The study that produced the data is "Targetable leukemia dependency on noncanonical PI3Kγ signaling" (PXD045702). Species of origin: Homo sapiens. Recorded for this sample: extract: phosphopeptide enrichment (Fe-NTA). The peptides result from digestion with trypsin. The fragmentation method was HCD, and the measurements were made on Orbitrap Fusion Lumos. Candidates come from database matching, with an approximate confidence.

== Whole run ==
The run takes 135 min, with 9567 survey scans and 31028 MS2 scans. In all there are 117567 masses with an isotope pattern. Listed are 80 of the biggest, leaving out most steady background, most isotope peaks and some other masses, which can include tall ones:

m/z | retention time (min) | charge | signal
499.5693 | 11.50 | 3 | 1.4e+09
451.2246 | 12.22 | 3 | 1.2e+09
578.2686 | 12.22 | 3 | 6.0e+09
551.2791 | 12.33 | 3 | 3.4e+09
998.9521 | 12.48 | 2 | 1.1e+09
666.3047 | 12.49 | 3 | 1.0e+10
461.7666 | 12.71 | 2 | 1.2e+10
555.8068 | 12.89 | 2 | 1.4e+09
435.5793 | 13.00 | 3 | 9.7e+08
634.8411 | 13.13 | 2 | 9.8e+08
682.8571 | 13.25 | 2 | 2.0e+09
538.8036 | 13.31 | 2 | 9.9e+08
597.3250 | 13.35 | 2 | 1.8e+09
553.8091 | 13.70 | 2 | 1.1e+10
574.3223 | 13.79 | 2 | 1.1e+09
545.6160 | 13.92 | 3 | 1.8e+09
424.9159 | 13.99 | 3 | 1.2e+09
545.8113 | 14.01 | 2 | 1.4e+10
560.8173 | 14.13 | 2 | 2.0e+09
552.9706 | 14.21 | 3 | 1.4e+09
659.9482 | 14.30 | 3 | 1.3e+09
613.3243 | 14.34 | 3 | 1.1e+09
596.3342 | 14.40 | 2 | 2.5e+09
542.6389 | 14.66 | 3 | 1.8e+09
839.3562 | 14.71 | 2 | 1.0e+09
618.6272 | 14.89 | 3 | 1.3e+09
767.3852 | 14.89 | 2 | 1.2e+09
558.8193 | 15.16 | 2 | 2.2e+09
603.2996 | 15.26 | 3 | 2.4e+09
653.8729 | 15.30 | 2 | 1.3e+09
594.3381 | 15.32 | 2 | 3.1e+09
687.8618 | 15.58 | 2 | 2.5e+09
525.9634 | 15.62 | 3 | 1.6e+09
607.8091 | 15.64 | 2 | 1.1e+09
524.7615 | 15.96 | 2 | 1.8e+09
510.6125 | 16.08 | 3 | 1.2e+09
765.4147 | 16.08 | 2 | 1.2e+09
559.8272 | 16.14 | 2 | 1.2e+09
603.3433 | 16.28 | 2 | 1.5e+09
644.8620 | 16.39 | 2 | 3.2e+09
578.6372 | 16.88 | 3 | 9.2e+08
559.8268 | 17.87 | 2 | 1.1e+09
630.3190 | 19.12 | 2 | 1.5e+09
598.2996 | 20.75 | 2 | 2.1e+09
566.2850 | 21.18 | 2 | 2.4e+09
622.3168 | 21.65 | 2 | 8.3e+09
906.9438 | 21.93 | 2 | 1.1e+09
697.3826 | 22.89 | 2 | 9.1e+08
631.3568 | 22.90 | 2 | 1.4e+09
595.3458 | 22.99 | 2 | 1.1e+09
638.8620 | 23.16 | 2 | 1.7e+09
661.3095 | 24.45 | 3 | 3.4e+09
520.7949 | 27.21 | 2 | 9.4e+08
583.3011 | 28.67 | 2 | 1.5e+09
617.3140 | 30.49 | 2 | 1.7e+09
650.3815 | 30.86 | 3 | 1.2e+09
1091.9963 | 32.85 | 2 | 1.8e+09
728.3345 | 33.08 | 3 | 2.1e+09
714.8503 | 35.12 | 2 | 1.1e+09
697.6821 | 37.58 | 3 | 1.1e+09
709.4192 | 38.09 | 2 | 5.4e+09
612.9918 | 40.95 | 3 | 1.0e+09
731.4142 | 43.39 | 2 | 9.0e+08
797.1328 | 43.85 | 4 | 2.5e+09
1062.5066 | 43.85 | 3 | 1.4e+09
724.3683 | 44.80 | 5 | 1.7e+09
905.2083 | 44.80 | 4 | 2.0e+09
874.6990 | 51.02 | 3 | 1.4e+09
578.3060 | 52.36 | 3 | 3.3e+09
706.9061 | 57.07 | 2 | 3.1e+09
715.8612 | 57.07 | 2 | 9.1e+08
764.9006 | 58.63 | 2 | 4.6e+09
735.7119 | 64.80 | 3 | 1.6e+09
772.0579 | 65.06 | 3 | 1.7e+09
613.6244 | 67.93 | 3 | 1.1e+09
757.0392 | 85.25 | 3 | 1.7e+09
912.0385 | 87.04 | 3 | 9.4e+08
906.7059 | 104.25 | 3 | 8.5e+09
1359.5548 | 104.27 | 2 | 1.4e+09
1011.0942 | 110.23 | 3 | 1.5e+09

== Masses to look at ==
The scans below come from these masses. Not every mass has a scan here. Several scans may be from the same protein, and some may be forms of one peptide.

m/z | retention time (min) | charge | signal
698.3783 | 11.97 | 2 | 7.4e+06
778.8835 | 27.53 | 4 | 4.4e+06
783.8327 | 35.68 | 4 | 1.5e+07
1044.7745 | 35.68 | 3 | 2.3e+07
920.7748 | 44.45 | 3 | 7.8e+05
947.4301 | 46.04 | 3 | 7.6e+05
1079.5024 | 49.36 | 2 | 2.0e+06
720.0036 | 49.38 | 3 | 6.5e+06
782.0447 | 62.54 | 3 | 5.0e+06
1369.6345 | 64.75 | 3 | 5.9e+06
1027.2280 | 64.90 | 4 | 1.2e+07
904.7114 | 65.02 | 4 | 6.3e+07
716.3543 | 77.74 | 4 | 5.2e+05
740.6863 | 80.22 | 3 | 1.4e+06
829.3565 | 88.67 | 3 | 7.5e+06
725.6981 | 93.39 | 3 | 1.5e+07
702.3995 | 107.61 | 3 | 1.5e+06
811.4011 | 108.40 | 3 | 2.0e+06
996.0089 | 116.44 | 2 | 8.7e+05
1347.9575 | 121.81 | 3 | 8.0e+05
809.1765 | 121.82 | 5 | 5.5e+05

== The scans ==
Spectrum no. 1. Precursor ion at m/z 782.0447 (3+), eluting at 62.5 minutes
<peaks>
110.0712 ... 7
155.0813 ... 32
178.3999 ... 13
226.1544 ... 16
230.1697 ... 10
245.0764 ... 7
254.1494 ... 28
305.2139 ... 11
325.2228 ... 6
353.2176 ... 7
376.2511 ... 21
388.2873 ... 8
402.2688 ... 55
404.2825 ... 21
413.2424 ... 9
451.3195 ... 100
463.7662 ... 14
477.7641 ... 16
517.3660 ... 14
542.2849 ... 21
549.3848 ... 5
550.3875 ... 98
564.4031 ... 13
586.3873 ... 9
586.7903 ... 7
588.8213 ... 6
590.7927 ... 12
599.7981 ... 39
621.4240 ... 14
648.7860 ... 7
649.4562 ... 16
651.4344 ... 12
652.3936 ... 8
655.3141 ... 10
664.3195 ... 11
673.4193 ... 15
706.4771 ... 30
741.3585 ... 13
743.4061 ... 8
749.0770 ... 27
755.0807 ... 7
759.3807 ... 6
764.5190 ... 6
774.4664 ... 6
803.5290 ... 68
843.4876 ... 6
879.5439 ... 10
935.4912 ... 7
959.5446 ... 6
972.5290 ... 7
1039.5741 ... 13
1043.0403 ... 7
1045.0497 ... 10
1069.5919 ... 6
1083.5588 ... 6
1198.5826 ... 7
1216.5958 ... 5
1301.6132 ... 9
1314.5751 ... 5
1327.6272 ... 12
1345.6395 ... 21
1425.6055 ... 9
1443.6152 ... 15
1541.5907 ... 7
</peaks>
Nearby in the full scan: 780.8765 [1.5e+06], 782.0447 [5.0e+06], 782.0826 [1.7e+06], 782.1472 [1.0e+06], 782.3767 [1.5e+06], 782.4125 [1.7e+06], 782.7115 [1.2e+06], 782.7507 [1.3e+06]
Assigned peaks: 155.08 (internal PG) | 245.08 (internal ED) | 254.15 (internal PGV) | 305.21 (cleaved tag) | 353.22 (internal PGVV) | 402.27 (y_5(2+)) | 404.28 (b_1) | 451.32 (y_1) | 517.37 (b_2) | 550.39 (y_2) | 586.39 (b_3-H3PO4) | 588.82 (y_8(2+)) | 649.46 (y_3) | 673.42 (b_4-H3PO4) | 706.48 (y_4) | 774.47 (b_5-H3PO4) | 803.53 (y_5) | 1314.58 (b_9-H3PO4) | 1443.62 (b_10-H3PO4) | 1541.59 (b_10)
Best hit: [+304.2071]-VLS[+79.9663]STS[+79.9663]EEDEPGVVK[+304.2071]
Estimated probability: 55%
Runners-up: [+304.2071]-VLSS[+79.9663]TS[+79.9663]EEDEPGVVK[+304.2071], probability 30%; [+304.2071]-VLSST[+79.9663]S[+79.9663]EEDEPGVVK[+304.2071], probability 10%
Positional isomers that this scan does not fully resolve.

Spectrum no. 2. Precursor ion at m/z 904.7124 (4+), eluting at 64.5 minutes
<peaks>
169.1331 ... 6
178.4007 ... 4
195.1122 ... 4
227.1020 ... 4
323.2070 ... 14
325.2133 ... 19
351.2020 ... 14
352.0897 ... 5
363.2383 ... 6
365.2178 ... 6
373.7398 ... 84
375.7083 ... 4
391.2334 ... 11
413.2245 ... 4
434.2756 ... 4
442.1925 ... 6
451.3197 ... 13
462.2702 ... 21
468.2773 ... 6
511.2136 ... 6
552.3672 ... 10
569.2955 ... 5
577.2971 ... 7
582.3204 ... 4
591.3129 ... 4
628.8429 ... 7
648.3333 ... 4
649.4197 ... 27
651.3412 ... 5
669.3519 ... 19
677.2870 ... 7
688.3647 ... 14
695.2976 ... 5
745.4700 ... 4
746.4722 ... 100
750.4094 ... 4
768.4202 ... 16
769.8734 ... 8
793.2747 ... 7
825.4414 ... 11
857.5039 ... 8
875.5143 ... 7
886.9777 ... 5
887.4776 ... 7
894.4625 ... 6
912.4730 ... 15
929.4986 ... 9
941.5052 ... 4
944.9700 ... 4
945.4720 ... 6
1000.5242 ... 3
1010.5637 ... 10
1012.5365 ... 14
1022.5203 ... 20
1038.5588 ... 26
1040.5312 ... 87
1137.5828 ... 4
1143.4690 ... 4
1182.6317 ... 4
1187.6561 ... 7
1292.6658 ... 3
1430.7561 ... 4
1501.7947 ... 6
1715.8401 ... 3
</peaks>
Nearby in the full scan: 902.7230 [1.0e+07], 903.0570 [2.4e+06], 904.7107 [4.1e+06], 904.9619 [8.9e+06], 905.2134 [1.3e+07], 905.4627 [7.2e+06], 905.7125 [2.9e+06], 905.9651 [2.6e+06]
Assigned peaks: 195.11 (internal PP) | 227.10 (internal PE) | 325.21 (y_3(2+)) | 351.20 (internal PGPV) | 352.09 (internal PSS[+79.9663]) | 365.22 (internal PPVA) | 373.74 (y_4(2+)) | 391.23 (internal PPPV) | 442.19 (internal PSQE) | 451.32 (y_1) | 462.27 (internal PPPVA) | 468.28 (b_1) | 552.37 (y_2) | 577.30 (internal PEPGPV) | 582.32 (b_3) | 591.31 (internal PPVAPE) | 628.84 (y_9-H3PO4(2+)) | 649.42 (y_3) | 651.34 (b_4-H2O) | 669.35 (b_4) | 746.47 (y_4) | 750.41 (b_5-H2O) | 768.42 (b_5) | 769.87 (y_11(2+)) | 825.44 (b_6) | 857.50 (y_5-H2O) | 875.51 (y_5) | 894.46 (b_7-H2O) | 912.47 (b_7) | 944.97 (y_15(2+)) | 945.47 (y_15(2+) 13C) | 1012.54 (a_8) | 1022.52 (b_8-H2O) | 1040.53 (b_8) | 1137.58 (b_9) | 1187.66 (y_8) | 1430.76 (b_12) | 1501.79 (b_13)
Best hit: [+304.2071]-YGGSVGSQPPPVAPEPGPVPSS[+79.9663]PSQEPPTK[+304.2071]
Estimated probability: 95%

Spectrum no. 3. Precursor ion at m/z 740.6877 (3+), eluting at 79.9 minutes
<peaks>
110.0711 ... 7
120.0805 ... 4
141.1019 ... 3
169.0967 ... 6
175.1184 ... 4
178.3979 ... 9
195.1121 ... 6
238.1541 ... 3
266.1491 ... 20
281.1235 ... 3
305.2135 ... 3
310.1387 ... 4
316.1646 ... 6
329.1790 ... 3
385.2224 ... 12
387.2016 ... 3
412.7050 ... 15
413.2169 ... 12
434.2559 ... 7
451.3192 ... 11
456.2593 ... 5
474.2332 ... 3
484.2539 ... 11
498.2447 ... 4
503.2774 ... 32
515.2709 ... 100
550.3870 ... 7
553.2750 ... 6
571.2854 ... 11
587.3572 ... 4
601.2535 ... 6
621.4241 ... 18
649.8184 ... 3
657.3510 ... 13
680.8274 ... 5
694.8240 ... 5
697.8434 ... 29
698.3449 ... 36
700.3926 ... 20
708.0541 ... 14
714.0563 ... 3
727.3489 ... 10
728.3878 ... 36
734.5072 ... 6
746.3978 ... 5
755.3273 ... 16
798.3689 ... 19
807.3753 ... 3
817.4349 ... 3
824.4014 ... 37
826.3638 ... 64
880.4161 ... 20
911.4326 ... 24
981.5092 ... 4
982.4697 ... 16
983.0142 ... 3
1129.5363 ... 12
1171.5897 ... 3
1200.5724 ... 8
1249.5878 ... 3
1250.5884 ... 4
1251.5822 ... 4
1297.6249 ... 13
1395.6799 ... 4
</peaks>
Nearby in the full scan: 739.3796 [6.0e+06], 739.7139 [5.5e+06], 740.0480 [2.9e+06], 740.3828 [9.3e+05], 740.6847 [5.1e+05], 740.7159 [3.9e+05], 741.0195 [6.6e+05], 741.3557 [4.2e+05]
Assigned peaks: 120.08 (immonium F) | 141.10 (internal AP-CO) | 169.10 (internal AP) | 175.12 (y_1) | 195.11 (internal PP) | 266.15 (internal APP) | 305.21 (cleaved tag) | 310.14 (internal PPD) | 316.16 (internal PAF) | 387.20 (internal PAFA) | 412.71 (y_7(2+)) | 413.22 (internal PPAF) | 434.26 (b_1) | 474.23 (internal PAFAS) | 484.25 (internal PPAFA) | 498.24 (y_4-NH3) | 503.28 (b_2-H3PO4) | 515.27 (y_4) | 571.29 (internal PPAFAS) | 601.25 (b_2) | 657.35 (b_4-H3PO4) | 697.84 (y_13(2+)) | 698.34 (y_13(2+) 13C) | 727.35 (y_6) | 728.39 (b_5-H3PO4) | 755.33 (b_4) | 798.37 (a_5) | 807.38 (y_7-NH3) | 824.40 (y_7) | 826.36 (b_5) | 911.43 (y_8) | 982.47 (y_9) | 1129.54 (y_10) | 1200.57 (y_11) | 1297.62 (y_12)
Best hit: [+304.2071]-ES[+79.9663]PGAPPAFASPPDPWGR
Estimated probability: 99%

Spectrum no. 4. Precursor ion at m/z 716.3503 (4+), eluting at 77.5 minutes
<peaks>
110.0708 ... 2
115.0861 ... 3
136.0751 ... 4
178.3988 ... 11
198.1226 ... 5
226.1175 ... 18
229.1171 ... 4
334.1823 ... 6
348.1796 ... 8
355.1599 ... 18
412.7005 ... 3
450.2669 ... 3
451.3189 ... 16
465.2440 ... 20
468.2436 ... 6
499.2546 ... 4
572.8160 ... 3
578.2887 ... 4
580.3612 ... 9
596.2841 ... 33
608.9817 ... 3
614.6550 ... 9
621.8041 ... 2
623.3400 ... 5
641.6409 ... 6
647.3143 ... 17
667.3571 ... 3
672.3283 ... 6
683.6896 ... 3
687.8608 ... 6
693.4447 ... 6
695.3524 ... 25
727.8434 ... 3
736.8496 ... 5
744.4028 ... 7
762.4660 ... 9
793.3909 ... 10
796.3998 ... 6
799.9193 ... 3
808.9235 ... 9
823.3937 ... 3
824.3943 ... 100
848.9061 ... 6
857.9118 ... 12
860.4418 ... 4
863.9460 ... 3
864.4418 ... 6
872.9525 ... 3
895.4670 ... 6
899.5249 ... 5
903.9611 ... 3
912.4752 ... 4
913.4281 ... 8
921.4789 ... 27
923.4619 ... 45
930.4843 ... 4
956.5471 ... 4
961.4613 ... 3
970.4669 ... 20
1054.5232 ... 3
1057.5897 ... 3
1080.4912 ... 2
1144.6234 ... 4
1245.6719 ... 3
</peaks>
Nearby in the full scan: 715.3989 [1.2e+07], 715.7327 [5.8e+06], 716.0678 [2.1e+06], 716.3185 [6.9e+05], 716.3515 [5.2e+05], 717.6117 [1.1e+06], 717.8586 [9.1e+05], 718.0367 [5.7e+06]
Assigned peaks: 110.07 (immonium H) | 198.12 (internal PQ-CO) | 226.12 (internal PQ) | 229.12 (internal VE) | 355.16 (internal PQE) | 450.27 (y_5-H3PO4(2+)) | 451.32 (y_1) | 465.24 (b_1) | 468.24 (internal PQEL) | 499.25 (y_5(2+)) | 572.82 (y_8-H3PO4(2+)) | 578.29 (y_7(2+)) | 580.36 (y_2) | 596.28 (b_2) | 621.80 (y_8(2+)) | 623.34 (y_9-H3PO4(2+)) | 647.31 (y_14(3+)) | 667.36 (a_3) | 672.33 (y_9(2+)) | 687.86 (y_10-H3PO4(2+)) | 693.44 (y_3) | 695.35 (b_3) | 727.84 (y_10-H2O(2+)) | 736.85 (y_10(2+)) | 744.40 (y_11-H3PO4(2+)) | 762.47 (y_4-H3PO4) | 793.39 (y_11(2+)) | 796.40 (a_4) | 808.92 (y_12-H3PO4(2+)) | 824.39 (b_4) | 848.91 (y_12-H2O(2+)) | 857.91 (y_12(2+)) | 860.44 (y_4) | 872.95 (y_13-H3PO4(2+)) | 895.47 (a_5) | 899.52 (y_5-H3PO4) | 913.43 (y_13-NH3(2+)) | 921.48 (y_14-H3PO4(2+)) | 923.46 (b_5) | 956.55 (y_6-H3PO4) | 961.46 (y_14-H2O(2+)) | 970.47 (y_14(2+)) | 1054.52 (y_6) | 1057.59 (y_7-H3PO4) | 1144.62 (y_8-H3PO4) | 1245.67 (y_9-H3PO4)
Best hit: [+304.2071]-C[+57.0215]MVEVPQELETSTGHS[+79.9663]LEK[+304.2071]
Estimated probability: 99%

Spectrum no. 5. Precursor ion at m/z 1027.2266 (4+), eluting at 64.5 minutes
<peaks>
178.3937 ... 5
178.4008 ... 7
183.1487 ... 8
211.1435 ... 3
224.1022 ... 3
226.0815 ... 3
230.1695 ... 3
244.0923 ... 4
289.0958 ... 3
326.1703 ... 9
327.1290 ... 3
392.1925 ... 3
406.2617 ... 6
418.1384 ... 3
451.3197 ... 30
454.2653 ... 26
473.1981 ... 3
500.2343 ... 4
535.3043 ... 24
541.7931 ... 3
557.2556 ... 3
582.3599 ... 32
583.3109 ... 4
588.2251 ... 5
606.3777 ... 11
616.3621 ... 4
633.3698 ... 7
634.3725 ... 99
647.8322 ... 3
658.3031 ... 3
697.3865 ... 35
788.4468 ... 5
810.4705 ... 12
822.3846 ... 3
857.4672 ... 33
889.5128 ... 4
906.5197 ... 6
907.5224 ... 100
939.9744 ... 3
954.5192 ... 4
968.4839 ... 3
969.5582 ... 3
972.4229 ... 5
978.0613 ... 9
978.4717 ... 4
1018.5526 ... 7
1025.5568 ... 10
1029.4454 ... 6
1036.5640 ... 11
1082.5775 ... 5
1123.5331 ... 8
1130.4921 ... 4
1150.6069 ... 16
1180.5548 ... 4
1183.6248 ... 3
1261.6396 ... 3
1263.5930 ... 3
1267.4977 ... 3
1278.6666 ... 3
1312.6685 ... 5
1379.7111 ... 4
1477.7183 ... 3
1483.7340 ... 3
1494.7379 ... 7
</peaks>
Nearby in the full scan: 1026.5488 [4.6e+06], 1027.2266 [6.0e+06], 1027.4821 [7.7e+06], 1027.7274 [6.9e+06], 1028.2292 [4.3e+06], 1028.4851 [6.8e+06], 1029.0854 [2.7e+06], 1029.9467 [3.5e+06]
Assigned peaks: 183.15 (internal PL-CO) | 211.14 (internal PL) | 226.08 (internal NE-H2O) | 244.09 (internal NE) | 289.10 (internal C[+57.0215]Q) | 326.17 (internal EVP) | 406.26 (b_1) | 418.14 (internal C[+57.0215]QE) | 451.32 (y_1) | 454.27 (y_5(2+)) | 473.20 (internal TQNE) | 500.23 (internal PSTVD) | 535.30 (b_2) | 582.36 (y_2) | 606.38 (a_3) | 616.36 (b_3-H2O) | 634.37 (b_3) | 697.39 (y_3) | 788.45 (b_5) | 810.47 (y_4) | 857.47 (b_6-H3PO4) | 889.51 (y_5-H2O) | 907.52 (y_5) | 939.97 (y_14(2+)) | 954.52 (b_7-H3PO4) | 968.48 (y_15(2+)) | 1018.55 (y_6-H2O) | 1025.56 (b_8-H3PO4) | 1036.56 (y_6) | 1082.58 (b_9-H3PO4) | 1123.53 (b_8) | 1150.61 (y_7) | 1180.55 (b_9) | 1183.62 (b_10-H3PO4) | 1261.64 (y_8-NH3) | 1263.59 (b_10-H2O) | 1278.67 (y_8) | 1312.67 (b_11-H3PO4) | 1379.71 (y_9) | 1477.72 (y_10-NH3) | 1483.73 (b_13-H3PO4) | 1494.74 (y_10)
Best hit: [+304.2071]-TEVPGS[+79.9663]PAGTEGNC[+57.0215]QEATGPSTVDTQNEPLDMK[+304.2071]
Estimated probability: 99%

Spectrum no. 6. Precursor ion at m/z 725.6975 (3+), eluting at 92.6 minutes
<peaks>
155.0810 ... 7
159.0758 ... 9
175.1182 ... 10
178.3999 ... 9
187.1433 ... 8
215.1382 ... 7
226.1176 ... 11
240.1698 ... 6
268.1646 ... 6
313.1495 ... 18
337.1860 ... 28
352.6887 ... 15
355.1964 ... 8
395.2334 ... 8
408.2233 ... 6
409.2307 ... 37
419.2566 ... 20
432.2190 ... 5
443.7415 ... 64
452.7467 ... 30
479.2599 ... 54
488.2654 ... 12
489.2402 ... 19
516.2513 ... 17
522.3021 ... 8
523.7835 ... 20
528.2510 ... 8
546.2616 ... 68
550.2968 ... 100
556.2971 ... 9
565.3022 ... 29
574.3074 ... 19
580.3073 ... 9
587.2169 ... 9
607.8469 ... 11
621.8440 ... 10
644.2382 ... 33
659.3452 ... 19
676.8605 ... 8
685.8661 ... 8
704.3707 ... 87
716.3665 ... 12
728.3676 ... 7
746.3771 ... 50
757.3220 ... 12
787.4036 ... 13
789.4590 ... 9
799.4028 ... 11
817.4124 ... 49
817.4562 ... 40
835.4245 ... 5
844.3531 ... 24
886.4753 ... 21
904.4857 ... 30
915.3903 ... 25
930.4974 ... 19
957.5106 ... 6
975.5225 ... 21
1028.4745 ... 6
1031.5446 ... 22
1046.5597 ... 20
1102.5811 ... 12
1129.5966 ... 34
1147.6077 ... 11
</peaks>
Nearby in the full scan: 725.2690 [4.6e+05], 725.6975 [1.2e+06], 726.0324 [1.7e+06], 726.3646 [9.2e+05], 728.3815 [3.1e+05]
Assigned peaks: 155.08 (internal PG) | 159.08 (internal SA) | 175.12 (y_1) | 187.14 (internal TL-CO) | 215.14 (internal TL) | 268.16 (internal PGL) | 355.20 (internal PGLS) | 419.26 (b_1) | 432.22 (y_4-H3PO4) | 489.24 (y_5-H3PO4) | 522.30 (a_2) | 546.26 (y_6-H3PO4) | 550.30 (b_2) | 587.22 (y_5) | 644.24 (y_6) | 659.35 (y_7-H3PO4) | 704.37 (b_4) | 746.38 (y_8-H3PO4) | 757.32 (y_7) | 789.46 (a_5) | 817.41 (y_9-H3PO4) | 817.46 (b_5) | 844.35 (y_8) | 886.48 (b_6-H2O) | 904.49 (b_6) | 915.39 (y_9) | 930.50 (y_10-H3PO4) | 957.51 (b_7-H2O) | 975.52 (b_7) | 1028.47 (y_10) | 1031.54 (y_11-H3PO4) | 1046.56 (b_8) | 1102.58 (y_12-H3PO4) | 1129.60 (b_9-H2O) | 1147.61 (b_9)
Best hit: [+304.2071]-NMPGLSAATLASLGGTSS[+79.9663]R
Estimated probability: 55%
Runners-up: [+304.2071]-NMPGLSAATLASLGGTS[+79.9663]SR, probability 35%; [+304.2071]-NMPGLSAATLASLGGT[+79.9663]SSR, probability 10%
Positional isomers that this scan does not fully resolve.

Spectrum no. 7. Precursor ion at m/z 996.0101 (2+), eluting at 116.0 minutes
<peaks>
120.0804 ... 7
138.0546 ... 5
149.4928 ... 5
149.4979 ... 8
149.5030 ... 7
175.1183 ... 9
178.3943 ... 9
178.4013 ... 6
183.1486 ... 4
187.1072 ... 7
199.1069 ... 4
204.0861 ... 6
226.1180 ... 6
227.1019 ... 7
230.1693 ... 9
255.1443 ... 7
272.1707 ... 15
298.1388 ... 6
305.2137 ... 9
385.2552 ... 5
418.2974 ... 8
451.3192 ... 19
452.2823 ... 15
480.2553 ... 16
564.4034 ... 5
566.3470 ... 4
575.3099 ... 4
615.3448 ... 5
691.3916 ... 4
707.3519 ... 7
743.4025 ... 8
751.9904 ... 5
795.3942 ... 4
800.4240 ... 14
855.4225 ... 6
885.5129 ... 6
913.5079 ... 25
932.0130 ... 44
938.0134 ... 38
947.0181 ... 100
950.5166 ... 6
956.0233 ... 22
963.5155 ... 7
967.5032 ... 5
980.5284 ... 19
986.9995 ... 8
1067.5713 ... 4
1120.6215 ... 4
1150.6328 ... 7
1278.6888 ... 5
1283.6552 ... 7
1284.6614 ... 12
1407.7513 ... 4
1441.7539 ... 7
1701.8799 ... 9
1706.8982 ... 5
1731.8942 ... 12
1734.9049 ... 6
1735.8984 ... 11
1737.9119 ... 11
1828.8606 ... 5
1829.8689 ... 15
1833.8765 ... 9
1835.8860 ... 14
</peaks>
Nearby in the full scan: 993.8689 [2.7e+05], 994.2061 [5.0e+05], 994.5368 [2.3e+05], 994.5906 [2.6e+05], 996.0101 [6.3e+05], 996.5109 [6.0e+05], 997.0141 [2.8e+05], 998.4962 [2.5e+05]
Assigned peaks: 120.08 (immonium F) | 175.12 (y_1) | 255.14 (y_2-NH3) | 272.17 (y_2) | 305.21 (cleaved tag) | 385.26 (y_3) | 452.28 (b_1) | 615.34 (b_2) | 743.40 (b_3) | 800.42 (b_4) | 885.51 (a_5) | 913.51 (b_5) | 947.02 (precursor-H3PO4(2+)) | 980.53 (y_9-H3PO4) | 987.00 (precursor-H2O(2+)) | 1150.63 (y_11-H3PO4) | 1278.69 (y_12-H3PO4) | 1441.75 (y_13-H3PO4)
Best hit: [+304.2071]-FYQGLPWGVSS[+79.9663]LPR
Estimated probability: 55%
Runners-up: [+304.2071]-FYQGLPWGVS[+79.9663]SLPR, probability 45%
Positional isomers that this scan does not fully resolve.

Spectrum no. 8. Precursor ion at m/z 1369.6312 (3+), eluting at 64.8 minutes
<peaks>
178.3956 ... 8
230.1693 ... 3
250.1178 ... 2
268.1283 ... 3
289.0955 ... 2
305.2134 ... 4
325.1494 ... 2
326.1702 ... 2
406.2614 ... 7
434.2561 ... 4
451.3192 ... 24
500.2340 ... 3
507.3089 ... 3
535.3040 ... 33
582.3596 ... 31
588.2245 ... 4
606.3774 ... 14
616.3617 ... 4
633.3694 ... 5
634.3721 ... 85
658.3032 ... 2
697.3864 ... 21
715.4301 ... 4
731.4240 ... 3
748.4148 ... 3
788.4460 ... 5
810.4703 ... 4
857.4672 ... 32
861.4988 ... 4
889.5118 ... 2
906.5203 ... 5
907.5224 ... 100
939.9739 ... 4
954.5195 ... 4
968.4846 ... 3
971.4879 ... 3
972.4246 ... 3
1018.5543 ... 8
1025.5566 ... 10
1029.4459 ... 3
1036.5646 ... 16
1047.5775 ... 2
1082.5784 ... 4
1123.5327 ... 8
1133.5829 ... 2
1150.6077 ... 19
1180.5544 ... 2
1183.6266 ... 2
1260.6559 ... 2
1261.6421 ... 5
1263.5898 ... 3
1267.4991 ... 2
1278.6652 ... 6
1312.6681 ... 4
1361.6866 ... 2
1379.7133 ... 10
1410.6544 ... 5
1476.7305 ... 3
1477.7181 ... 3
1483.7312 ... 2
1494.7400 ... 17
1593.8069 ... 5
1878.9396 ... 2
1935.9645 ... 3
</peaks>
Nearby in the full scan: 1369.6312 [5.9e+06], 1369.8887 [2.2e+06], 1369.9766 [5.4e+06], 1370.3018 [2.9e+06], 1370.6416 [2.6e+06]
Assigned peaks: 289.10 (internal C[+57.0215]Q) | 305.21 (cleaved tag) | 326.17 (internal EVP) | 406.26 (b_1) | 451.32 (y_1) | 500.23 (internal PSTVD) | 507.31 (a_2) | 535.30 (b_2) | 582.36 (y_2) | 606.38 (a_3) | 616.36 (b_3-H2O) | 634.37 (b_3) | 697.39 (y_3) | 731.42 (b_4) | 788.45 (b_5) | 810.47 (y_4) | 857.47 (b_6-H3PO4) | 889.51 (y_5-H2O) | 907.52 (y_5) | 939.97 (y_14(2+)) | 954.52 (b_7-H3PO4) | 968.48 (y_15(2+)) | 1018.55 (y_6-H2O) | 1025.56 (b_8-H3PO4) | 1036.56 (y_6) | 1082.58 (b_9-H3PO4) | 1123.53 (b_8) | 1133.58 (y_7-NH3) | 1150.61 (y_7) | 1180.55 (b_9) | 1183.63 (b_10-H3PO4) | 1260.66 (y_8-H2O) | 1261.64 (y_8-NH3) | 1263.59 (b_10-H2O) | 1278.67 (y_8) | 1312.67 (b_11-H3PO4) | 1379.71 (y_9) | 1410.65 (b_11) | 1476.73 (y_10-H2O) | 1477.72 (y_10-NH3) | 1483.73 (b_13-H3PO4) | 1494.74 (y_10) | 1593.81 (y_11) | 1878.94 (y_14) | 1935.96 (y_15)
Best hit: [+304.2071]-TEVPGS[+79.9663]PAGTEGNC[+57.0215]QEATGPSTVDTQNEPLDMK[+304.2071] picked at isotope +1
Estimated probability: 90%

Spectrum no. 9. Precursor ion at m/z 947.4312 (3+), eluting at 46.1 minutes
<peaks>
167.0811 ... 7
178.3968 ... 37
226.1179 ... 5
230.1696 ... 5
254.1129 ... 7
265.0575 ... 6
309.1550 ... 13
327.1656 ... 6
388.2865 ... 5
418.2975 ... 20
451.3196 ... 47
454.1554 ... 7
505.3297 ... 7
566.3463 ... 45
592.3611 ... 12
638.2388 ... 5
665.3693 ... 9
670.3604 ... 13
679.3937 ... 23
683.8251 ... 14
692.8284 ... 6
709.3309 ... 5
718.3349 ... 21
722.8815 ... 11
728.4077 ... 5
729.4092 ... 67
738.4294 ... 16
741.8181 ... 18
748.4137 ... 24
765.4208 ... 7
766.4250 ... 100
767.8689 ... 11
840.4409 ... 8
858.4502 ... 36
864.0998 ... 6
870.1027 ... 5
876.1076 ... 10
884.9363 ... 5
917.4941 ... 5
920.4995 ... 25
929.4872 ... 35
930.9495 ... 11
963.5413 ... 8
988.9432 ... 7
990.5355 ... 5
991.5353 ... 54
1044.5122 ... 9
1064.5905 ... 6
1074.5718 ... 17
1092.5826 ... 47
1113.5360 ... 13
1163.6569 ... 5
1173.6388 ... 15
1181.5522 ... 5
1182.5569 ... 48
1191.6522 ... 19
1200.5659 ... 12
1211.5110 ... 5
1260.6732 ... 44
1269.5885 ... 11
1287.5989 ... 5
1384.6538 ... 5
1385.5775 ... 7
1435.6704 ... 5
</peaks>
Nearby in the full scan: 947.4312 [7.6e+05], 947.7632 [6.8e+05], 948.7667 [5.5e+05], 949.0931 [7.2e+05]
Assigned peaks: 226.12 (internal PGA) | 265.06 (internal S[+79.9663]P) | 327.17 (internal PGAT) | 418.30 (b_1) | 451.32 (y_1) | 505.33 (b_2) | 566.35 (y_2) | 592.36 (b_3) | 679.39 (b_4) | 692.83 (y_10-H3PO4(2+)) | 729.41 (y_3) | 738.43 (a_5) | 741.82 (y_10(2+)) | 748.41 (b_5-H2O) | 766.43 (b_5) | 840.44 (y_4-H2O) | 858.45 (y_4) | 920.50 (b_7) | 929.49 (y_5) | 963.54 (a_8) | 988.94 (y_16-H3PO4(2+)) | 991.54 (b_8) | 1044.51 (y_6) | 1064.59 (a_9) | 1074.57 (b_9-H2O) | 1092.58 (b_9) | 1113.54 (y_7-H3PO4) | 1163.66 (a_10) | 1173.64 (b_10-H2O) | 1191.65 (b_10) | 1200.57 (y_8-H3PO4) | 1211.51 (y_7) | 1260.67 (b_11-H3PO4) | 1287.60 (y_9-H3PO4) | 1384.65 (y_10-H3PO4) | 1385.58 (y_9)
Best hit: [+304.2071]-LSSSSPGATVS[+79.9663]PSSS[+79.9663]DAEYDK[+304.2071]
Estimated probability: 95%

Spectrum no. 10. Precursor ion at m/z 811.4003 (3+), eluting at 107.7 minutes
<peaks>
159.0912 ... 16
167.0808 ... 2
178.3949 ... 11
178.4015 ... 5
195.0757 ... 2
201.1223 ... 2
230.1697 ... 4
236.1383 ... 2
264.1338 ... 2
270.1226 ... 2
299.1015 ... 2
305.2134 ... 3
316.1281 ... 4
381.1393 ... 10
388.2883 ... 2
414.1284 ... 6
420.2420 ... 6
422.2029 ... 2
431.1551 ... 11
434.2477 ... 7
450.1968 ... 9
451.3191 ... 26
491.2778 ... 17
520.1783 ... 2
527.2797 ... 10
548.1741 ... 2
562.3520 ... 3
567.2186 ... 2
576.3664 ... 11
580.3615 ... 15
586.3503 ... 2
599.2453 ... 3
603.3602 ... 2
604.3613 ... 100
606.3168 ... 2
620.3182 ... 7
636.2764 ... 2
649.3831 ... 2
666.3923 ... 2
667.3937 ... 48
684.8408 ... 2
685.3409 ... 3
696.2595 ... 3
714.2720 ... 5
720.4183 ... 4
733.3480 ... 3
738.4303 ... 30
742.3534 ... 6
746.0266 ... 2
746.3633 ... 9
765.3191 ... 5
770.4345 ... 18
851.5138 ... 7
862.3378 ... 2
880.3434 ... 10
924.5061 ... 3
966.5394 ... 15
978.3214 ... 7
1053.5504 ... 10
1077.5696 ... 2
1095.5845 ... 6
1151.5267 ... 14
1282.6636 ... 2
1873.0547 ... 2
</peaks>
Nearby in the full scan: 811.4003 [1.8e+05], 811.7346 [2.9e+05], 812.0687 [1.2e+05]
Assigned peaks: 159.09 (immonium W) | 305.21 (cleaved tag) | 316.13 (internal EW) | 420.24 (b_1) | 431.16 (internal WED) | 451.32 (y_1) | 491.28 (b_2) | 548.17 (internal PS[+79.9663]PGE) | 562.35 (y_2-H2O) | 576.37 (a_3) | 580.36 (y_2) | 586.35 (b_3-H2O) | 599.25 (internal PGEWE) | 604.36 (b_3) | 649.38 (y_3-H2O) | 667.39 (y_3) | 714.27 (internal PGEWED) | 720.42 (y_4-H2O) | 738.43 (y_4) | 770.43 (b_5-H3PO4) | 851.51 (y_5) | 924.51 (b_7-H3PO4) | 966.54 (y_6) | 1053.55 (b_8-H3PO4) | 1077.57 (y_7-H2O) | 1095.58 (y_7) | 1151.53 (b_8)
Best hit: [+304.2071]-DALPS[+79.9663]PGEWEDLASEK[+304.2071]
Estimated probability: 99%

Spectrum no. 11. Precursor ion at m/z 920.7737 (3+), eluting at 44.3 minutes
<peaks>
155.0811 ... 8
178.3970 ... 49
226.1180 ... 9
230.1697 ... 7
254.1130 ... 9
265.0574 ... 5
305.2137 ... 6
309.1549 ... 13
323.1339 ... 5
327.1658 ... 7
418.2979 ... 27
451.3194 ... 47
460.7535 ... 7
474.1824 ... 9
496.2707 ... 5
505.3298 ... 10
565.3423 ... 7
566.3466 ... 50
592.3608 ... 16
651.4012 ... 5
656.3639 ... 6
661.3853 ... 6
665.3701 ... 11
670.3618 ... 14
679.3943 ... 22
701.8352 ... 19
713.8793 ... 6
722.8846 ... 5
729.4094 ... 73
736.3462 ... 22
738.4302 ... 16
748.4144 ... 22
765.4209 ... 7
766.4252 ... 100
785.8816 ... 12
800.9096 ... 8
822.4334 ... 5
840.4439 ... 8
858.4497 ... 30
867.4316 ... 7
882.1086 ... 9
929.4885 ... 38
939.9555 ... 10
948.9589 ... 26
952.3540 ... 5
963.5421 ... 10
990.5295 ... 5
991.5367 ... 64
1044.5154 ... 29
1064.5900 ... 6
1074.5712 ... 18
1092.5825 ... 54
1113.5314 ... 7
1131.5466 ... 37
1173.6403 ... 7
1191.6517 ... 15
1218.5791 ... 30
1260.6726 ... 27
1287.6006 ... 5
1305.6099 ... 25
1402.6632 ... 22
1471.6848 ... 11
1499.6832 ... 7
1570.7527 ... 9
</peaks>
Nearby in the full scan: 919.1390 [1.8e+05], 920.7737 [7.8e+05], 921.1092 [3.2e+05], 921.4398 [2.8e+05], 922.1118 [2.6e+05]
Against scan 9, this peptide measures about 79.97 Da lighter. Recurring here: scan 9's b_9, b_10, y_1, y_2, y_3, y_4, y_5 and y_6. Moved by the same mass, divided by the ion's charge: scan 9's y_7 to 1131.55, y_9 to 1305.61, y_10(2+) to 701.84.
Assigned peaks: 155.08 (internal PG) | 226.12 (internal PGA) | 265.06 (internal S[+79.9663]P) | 305.21 (cleaved tag) | 327.17 (internal PGAT) | 418.30 (b_1) | 451.32 (y_1) | 474.18 (internal PSSSD) | 505.33 (b_2) | 566.35 (y_2) | 592.36 (b_3) | 651.40 (a_4) | 661.39 (b_4-H2O) | 679.39 (b_4) | 701.84 (y_10(2+)) | 729.41 (y_3) | 736.35 (y_11-H3PO4(2+)) | 738.43 (a_5) | 748.41 (b_5-H2O) | 766.43 (b_5) | 785.88 (y_12-H3PO4(2+)) | 840.44 (y_4-H2O) | 858.45 (y_4) | 929.49 (y_5) | 948.96 (y_16-H3PO4(2+)) | 963.54 (a_8) | 991.54 (b_8) | 1044.52 (y_6) | 1064.59 (a_9) | 1074.57 (b_9-H2O) | 1092.58 (b_9) | 1113.53 (y_7-H2O) | 1131.55 (y_7) | 1173.64 (b_10-H2O) | 1191.65 (b_10) | 1218.58 (y_8) | 1260.67 (b_11-H3PO4) | 1287.60 (y_9-H2O) | 1305.61 (y_9) | 1402.66 (y_10) | 1471.68 (y_11-H3PO4) | 1570.75 (y_12-H3PO4)
Best hit: [+304.2071]-LSSSSPGATVS[+79.9663]PSSSDAEYDK[+304.2071]
Estimated probability: 99%

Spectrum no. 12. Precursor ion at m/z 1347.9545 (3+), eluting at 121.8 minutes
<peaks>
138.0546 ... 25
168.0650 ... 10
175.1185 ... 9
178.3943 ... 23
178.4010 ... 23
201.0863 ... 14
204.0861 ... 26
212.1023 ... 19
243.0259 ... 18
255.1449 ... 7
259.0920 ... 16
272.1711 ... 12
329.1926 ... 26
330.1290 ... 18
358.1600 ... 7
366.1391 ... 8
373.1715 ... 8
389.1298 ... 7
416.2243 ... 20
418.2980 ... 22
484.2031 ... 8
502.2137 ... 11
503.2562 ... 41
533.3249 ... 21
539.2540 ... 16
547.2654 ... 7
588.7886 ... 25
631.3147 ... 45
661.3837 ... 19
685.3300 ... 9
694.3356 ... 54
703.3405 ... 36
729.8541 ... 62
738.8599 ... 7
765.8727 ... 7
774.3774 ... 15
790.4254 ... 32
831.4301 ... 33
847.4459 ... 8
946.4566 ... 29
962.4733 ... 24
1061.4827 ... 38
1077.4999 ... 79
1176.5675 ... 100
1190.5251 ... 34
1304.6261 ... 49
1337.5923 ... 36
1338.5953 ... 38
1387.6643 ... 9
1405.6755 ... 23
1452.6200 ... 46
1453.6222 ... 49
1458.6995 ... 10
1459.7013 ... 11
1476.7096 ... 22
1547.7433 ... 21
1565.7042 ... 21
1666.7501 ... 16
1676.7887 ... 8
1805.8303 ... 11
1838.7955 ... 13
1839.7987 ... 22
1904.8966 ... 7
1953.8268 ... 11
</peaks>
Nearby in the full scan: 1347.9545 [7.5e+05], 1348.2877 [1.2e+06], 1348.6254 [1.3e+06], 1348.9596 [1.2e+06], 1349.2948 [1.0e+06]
Assigned peaks: 175.12 (y_1) | 201.09 (internal AE) | 255.14 (y_2-NH3) | 259.09 (internal EE) | 272.17 (y_2) | 329.19 (y_3) | 330.13 (internal DDV) | 358.16 (internal EEV) | 373.17 (internal TAAE) | 389.13 (internal DGDT) | 416.22 (y_4) | 418.30 (b_1) | 503.26 (y_5) | 533.32 (b_2) | 631.31 (y_6) | 661.38 (b_3) | 790.43 (b_4) | 831.43 (y_8) | 847.45 (b_5) | 946.46 (y_9) | 962.47 (b_6) | 1061.48 (y_10) | 1077.50 (b_7) | 1176.57 (b_8) | 1190.53 (y_11) | 1304.63 (b_9) | 1337.59 (y_12) | 1338.60 (y_12 13C) | 1387.66 (b_10-H2O) | 1405.68 (b_10) | 1452.62 (y_13) | 1453.62 (y_13 13C) | 1458.70 (b_11-H2O) | 1459.70 (b_11-H2O 13C) | 1476.71 (b_11) | 1547.74 (b_12) | 1565.70 (y_14) | 1666.75 (y_15) | 1676.79 (b_13) | 1805.83 (b_14) | 1838.80 (y_17) | 1839.80 (y_17 13C) | 1904.90 (b_15) | 1953.83 (y_18)
Best hit: [+304.2071]-LDQEGDDVQTAAEEVLADGDTLDFEDDTVQSSGPR
Estimated probability: 99%

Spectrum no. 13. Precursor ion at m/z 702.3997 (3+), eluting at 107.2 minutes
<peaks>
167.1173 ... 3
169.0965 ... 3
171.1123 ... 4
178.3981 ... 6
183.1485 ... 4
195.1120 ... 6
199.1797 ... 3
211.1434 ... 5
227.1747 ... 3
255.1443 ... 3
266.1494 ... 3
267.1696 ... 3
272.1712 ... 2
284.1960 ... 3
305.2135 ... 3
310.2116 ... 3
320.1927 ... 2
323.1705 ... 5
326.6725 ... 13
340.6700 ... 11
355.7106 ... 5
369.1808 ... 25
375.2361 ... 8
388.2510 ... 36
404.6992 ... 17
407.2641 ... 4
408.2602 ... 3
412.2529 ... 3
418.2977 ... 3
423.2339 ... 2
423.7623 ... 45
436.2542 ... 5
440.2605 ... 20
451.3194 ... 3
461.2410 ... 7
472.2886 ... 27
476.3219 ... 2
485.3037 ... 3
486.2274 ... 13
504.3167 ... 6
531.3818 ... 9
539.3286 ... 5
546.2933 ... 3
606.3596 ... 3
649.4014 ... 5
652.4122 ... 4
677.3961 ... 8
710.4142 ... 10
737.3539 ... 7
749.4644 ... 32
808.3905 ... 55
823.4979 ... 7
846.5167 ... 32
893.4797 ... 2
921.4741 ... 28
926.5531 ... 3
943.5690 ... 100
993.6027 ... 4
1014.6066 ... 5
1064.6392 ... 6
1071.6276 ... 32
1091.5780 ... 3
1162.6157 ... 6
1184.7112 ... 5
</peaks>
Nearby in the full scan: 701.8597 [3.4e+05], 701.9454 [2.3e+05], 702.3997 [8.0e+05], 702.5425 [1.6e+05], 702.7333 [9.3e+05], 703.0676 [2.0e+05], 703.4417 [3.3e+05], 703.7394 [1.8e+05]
Assigned peaks: 167.12 (internal PP-CO) | 169.10 (internal AP) | 171.11 (internal LG) | 183.15 (internal PL-CO) | 195.11 (internal PP) | 199.18 (internal LL-CO) | 211.14 (internal PL) | 227.17 (internal LL) | 255.14 (y_2-NH3) | 266.15 (internal APP) | 272.17 (y_2) | 284.20 (internal LLG) | 305.21 (cleaved tag) | 310.21 (internal PLV) | 323.17 (internal PPGA) | 375.24 (y_7(2+)) | 407.26 (internal PPLV) | 423.23 (y_4-NH3) | 423.76 (y_8(2+)) | 436.25 (internal PPGAL) | 440.26 (y_4) | 472.29 (y_9(2+)) | 485.30 (b_2-H3PO4) | 486.23 (b_1) | 504.32 (internal PPPLV) | 539.33 (y_5) | 649.40 (y_13(2+)) | 652.41 (y_6) | 710.41 (b_5-H3PO4) | 737.35 (b_4) | 749.46 (y_7) | 808.39 (b_5) | 823.50 (b_6-H3PO4) | 846.52 (y_8) | 893.48 (a_6) | 921.47 (b_6) | 943.57 (y_9) | 993.60 (b_8-H3PO4) | 1014.61 (y_10) | 1064.64 (b_9-H3PO4) | 1071.63 (y_11) | 1091.58 (b_8) | 1162.62 (b_9) | 1184.71 (y_12)
Best hit: [+304.2071]-T[+79.9663]PPGALLGAPPPLVPAPR
Estimated probability: 99%

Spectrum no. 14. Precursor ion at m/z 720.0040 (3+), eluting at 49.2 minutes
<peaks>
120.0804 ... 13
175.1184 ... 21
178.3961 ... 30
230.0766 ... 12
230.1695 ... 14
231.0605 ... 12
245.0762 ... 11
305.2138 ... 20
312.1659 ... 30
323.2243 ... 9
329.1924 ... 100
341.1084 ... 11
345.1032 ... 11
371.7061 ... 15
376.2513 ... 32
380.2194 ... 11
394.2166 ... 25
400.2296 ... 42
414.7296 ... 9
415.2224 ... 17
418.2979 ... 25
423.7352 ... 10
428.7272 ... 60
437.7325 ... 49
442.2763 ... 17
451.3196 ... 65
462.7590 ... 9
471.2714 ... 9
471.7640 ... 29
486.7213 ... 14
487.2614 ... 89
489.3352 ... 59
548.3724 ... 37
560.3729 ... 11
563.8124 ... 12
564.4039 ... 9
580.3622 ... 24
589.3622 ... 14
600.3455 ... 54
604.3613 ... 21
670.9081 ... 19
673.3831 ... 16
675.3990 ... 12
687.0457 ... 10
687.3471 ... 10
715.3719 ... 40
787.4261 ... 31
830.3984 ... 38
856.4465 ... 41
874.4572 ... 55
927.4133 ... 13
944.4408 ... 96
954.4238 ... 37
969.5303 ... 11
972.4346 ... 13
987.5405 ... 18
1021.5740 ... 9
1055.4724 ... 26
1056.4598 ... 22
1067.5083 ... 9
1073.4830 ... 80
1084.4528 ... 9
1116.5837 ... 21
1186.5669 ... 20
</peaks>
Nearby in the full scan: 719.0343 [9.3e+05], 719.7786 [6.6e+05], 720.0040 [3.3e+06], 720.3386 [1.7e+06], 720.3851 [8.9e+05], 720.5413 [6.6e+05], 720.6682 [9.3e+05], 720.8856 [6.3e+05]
Assigned peaks: 175.12 (y_1) | 230.08 (internal ND) | 231.06 (internal DD) | 305.21 (cleaved tag) | 312.17 (y_3-NH3) | 329.19 (y_3) | 345.10 (internal NDD) | 376.25 (b_1) | 400.23 (y_4) | 487.26 (y_5) | 489.34 (b_2) | 600.35 (y_6) | 604.36 (b_3) | 673.38 (b_4-H3PO4) | 687.35 (precursor-H3PO4(3+)) | 715.37 (y_7) | 787.43 (b_5-H3PO4) | 830.40 (y_8) | 874.46 (b_6-H3PO4) | 927.41 (y_9-NH3) | 944.44 (y_9) | 954.42 (b_6-H2O) | 972.43 (b_6) | 987.54 (b_7-H3PO4) | 1055.47 (y_10-H2O) | 1056.46 (y_10-NH3) | 1067.51 (b_7-H2O) | 1073.48 (y_10) | 1116.58 (b_8-H3PO4) | 1186.57 (y_11)
Best hit: [+304.2071]-ALDS[+79.9663]NSLENDDLSAPGR
Estimated probability: 99%

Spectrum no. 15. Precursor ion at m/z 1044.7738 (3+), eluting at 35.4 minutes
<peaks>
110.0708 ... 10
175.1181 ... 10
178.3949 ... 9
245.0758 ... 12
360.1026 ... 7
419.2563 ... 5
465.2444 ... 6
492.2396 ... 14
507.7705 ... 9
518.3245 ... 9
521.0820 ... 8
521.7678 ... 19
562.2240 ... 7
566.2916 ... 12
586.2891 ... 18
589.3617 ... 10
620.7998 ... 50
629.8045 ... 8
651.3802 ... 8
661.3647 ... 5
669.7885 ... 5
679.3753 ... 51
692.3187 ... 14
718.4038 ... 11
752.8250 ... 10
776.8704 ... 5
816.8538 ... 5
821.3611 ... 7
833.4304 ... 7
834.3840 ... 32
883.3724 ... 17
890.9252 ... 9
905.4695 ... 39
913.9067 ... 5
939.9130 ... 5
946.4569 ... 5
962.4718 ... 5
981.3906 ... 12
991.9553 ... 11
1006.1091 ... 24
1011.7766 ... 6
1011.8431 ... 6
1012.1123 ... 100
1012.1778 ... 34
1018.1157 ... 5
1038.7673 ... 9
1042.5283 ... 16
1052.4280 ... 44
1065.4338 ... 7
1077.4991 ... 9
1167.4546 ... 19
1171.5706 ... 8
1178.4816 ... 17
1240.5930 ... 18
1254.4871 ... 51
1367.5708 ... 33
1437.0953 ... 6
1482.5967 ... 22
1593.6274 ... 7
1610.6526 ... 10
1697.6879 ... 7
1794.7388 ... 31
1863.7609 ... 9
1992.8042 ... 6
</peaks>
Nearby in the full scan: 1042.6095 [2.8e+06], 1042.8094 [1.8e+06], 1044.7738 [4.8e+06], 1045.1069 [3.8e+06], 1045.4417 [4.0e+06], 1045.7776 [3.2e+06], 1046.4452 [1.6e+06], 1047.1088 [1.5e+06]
Assigned peaks: 110.07 (immonium H) | 175.12 (y_1) | 465.24 (b_1) | 492.24 (y_4) | 521.77 (b_6(2+)) | 566.29 (b_2) | 586.29 (b_7(2+)) | 620.80 (b_8-H3PO4(2+)) | 651.38 (a_3) | 661.36 (b_3-H2O) | 669.79 (b_8(2+)) | 679.38 (b_3) | 692.32 (y_6) | 752.83 (b_10-H2O(2+)) | 776.87 (b_11-H3PO4(2+)) | 816.85 (b_11-H2O(2+)) | 821.36 (y_7) | 834.38 (b_12-H3PO4(2+)) | 883.37 (b_12(2+)) | 890.93 (b_13-H3PO4(2+)) | 905.47 (b_5) | 939.91 (b_13(2+)) | 981.39 (y_8) | 991.96 (b_15-H3PO4(2+)) | 1012.11 (precursor-H3PO4(3+)) | 1038.77 (precursor-H2O(3+)) | 1042.53 (b_6) | 1052.43 (y_9) | 1065.43 (y_19-H3PO4(2+)) | 1167.45 (y_10) | 1171.57 (b_7) | 1178.48 (y_21-H3PO4(2+)) | 1240.59 (b_8-H3PO4) | 1254.49 (y_11) | 1367.57 (y_12) | 1482.60 (y_13) | 1593.63 (y_14-NH3) | 1610.65 (y_14) | 1697.69 (y_15) | 1794.74 (y_16) | 1863.76 (y_17-H3PO4) | 1992.80 (y_18-H3PO4)
Best hit: [+304.2071]-C[+57.0215]TLPEHES[+79.9663]PSQDISDAC[+57.0215]EAESTER
Estimated probability: 99%

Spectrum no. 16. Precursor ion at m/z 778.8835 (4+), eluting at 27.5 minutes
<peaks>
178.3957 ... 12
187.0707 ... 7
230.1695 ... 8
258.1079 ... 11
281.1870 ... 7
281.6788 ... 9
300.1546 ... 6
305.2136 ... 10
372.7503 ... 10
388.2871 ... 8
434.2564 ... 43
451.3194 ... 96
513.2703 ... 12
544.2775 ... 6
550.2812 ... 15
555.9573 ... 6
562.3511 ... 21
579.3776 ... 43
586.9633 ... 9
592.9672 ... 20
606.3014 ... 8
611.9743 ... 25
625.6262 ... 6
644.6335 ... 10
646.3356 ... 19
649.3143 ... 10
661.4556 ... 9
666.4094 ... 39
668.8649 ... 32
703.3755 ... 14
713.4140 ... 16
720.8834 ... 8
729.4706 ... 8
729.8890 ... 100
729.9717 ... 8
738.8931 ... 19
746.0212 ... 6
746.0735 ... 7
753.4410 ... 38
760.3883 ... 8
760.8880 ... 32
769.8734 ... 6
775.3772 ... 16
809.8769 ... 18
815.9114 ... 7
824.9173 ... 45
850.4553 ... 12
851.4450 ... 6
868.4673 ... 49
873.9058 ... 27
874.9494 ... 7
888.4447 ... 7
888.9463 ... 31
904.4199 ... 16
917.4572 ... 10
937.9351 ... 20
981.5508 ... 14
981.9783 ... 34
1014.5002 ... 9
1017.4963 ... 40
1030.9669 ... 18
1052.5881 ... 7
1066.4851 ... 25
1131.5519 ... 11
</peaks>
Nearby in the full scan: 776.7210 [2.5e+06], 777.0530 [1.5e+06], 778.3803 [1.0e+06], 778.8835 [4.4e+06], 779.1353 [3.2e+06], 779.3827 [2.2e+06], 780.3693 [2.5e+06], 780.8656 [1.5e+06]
Assigned peaks: 187.07 (internal GE) | 258.11 (internal GEA) | 281.68 (y_2-NH3(2+)) | 300.15 (internal ALD) | 305.21 (cleaved tag) | 434.26 (b_1) | 451.32 (y_1) | 562.35 (y_2-NH3) | 579.38 (y_2) | 646.34 (b_3) | 666.41 (y_3) | 668.86 (b_6(2+)) | 703.38 (b_7-H3PO4(2+)) | 753.44 (y_4) | 760.89 (b_8-H3PO4(2+)) | 775.38 (b_4) | 809.88 (b_8(2+)) | 824.92 (b_9-H3PO4(2+)) | 850.46 (y_5-H2O) | 851.45 (y_5-NH3) | 868.47 (y_5) | 873.91 (b_9(2+)) | 888.95 (b_10-H3PO4(2+)) | 904.42 (b_5) | 917.46 (b_11-H3PO4(2+)) | 937.94 (b_10(2+)) | 981.55 (y_6) | 981.98 (b_12-H3PO4(2+)) | 1017.50 (b_13-H3PO4(2+)) | 1030.97 (b_12(2+)) | 1052.59 (y_7) | 1066.49 (b_13(2+)) | 1131.55 (b_15-H3PO4(2+))
Best hit: [+304.2071]-EPDEEK[+304.2071]S[+79.9663]DQQGEALDSSQK[+304.2071]
Estimated probability: 99%

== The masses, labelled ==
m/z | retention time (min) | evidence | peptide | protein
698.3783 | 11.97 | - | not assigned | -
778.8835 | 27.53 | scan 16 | [+304.2071]-EPDEEK[+304.2071]S[+79.9663]DQQGEALDSSQK[+304.2071] | LRRFIP1
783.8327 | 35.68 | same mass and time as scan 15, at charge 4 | [+304.2071]-C[+57.0215]TLPEHES[+79.9663]PSQDISDAC[+57.0215]EAESTER | LRRFIP1
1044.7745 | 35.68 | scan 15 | [+304.2071]-C[+57.0215]TLPEHES[+79.9663]PSQDISDAC[+57.0215]EAESTER | LRRFIP1
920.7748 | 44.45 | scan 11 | [+304.2071]-LSSSSPGATVS[+79.9663]PSSSDAEYDK[+304.2071] | NCOA7 (or a close relative)
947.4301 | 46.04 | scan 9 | [+304.2071]-LSSSSPGATVS[+79.9663]PSSS[+79.9663]DAEYDK[+304.2071] | NCOA7 (or a close relative)
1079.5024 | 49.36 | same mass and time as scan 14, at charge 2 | [+304.2071]-ALDS[+79.9663]NSLENDDLSAPGR | LRRFIP1
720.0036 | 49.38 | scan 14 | [+304.2071]-ALDS[+79.9663]NSLENDDLSAPGR | LRRFIP1
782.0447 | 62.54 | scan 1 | [+304.2071]-VLS[+79.9663]STS[+79.9663]EEDEPGVVK[+304.2071] (site uncertain) | NCOA7 (or a close relative)
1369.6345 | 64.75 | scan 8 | [+304.2071]-TEVPGS[+79.9663]PAGTEGNC[+57.0215]QEATGPSTVDTQNEPLDMK[+304.2071] picked at isotope +1 | LRRFIP1
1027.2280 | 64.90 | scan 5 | [+304.2071]-TEVPGS[+79.9663]PAGTEGNC[+57.0215]QEATGPSTVDTQNEPLDMK[+304.2071] | LRRFIP1
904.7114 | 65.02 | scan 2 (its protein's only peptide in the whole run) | [+304.2071]-YGGSVGSQPPPVAPEPGPVPSS[+79.9663]PSQEPPTK[+304.2071] | UBXN1 (rests on one peptide)
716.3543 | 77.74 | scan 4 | [+304.2071]-C[+57.0215]MVEVPQELETSTGHS[+79.9663]LEK[+304.2071] | LRRFIP1
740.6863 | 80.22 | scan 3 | [+304.2071]-ES[+79.9663]PGAPPAFASPPDPWGR | FBRS
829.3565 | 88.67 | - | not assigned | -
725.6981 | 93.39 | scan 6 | [+304.2071]-NMPGLSAATLASLGGTSS[+79.9663]R (site uncertain) | LRRFIP1
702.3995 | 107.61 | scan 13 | [+304.2071]-T[+79.9663]PPGALLGAPPPLVPAPR | FBRS
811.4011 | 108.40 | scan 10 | [+304.2071]-DALPS[+79.9663]PGEWEDLASEK[+304.2071] | NCOA7
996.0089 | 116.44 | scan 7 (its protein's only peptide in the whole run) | [+304.2071]-FYQGLPWGVSS[+79.9663]LPR (site uncertain) | AMER1 (rests on one peptide)
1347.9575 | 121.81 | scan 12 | [+304.2071]-LDQEGDDVQTAAEEVLADGDTLDFEDDTVQSSGPR | LRRFIP1
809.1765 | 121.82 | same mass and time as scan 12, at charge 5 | [+304.2071]-LDQEGDDVQTAAEEVLADGDTLDFEDDTVQSSGPR | LRRFIP1

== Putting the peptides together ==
- Scans 1, 9, 10 and 11: 3 peptides of Isoform 2 of Nuclear receptor coactivator 7 (NCOA7, Q8NI08-2). These scans cover residues 169-189, 206-220 and 291-306 of its 931 residues. 2 of the peptides could also come from a close relative.
- Scans 3 and 13: 2 peptides of Probable fibrosin-1 (FBRS, Q9HAH7). These scans cover residues 209-226 and 428-445 of its 460 residues.
- Scans 4, 5, 6, 8, 12, 14, 15 and 16: 7 peptides of Leucine-rich repeat flightless-interacting protein 1 (LRRFIP1, Q32MZ4). These scans cover residues 99-117, 456-474, 516-567, 656-690, 726-749 and 763-779 of its 808 residues.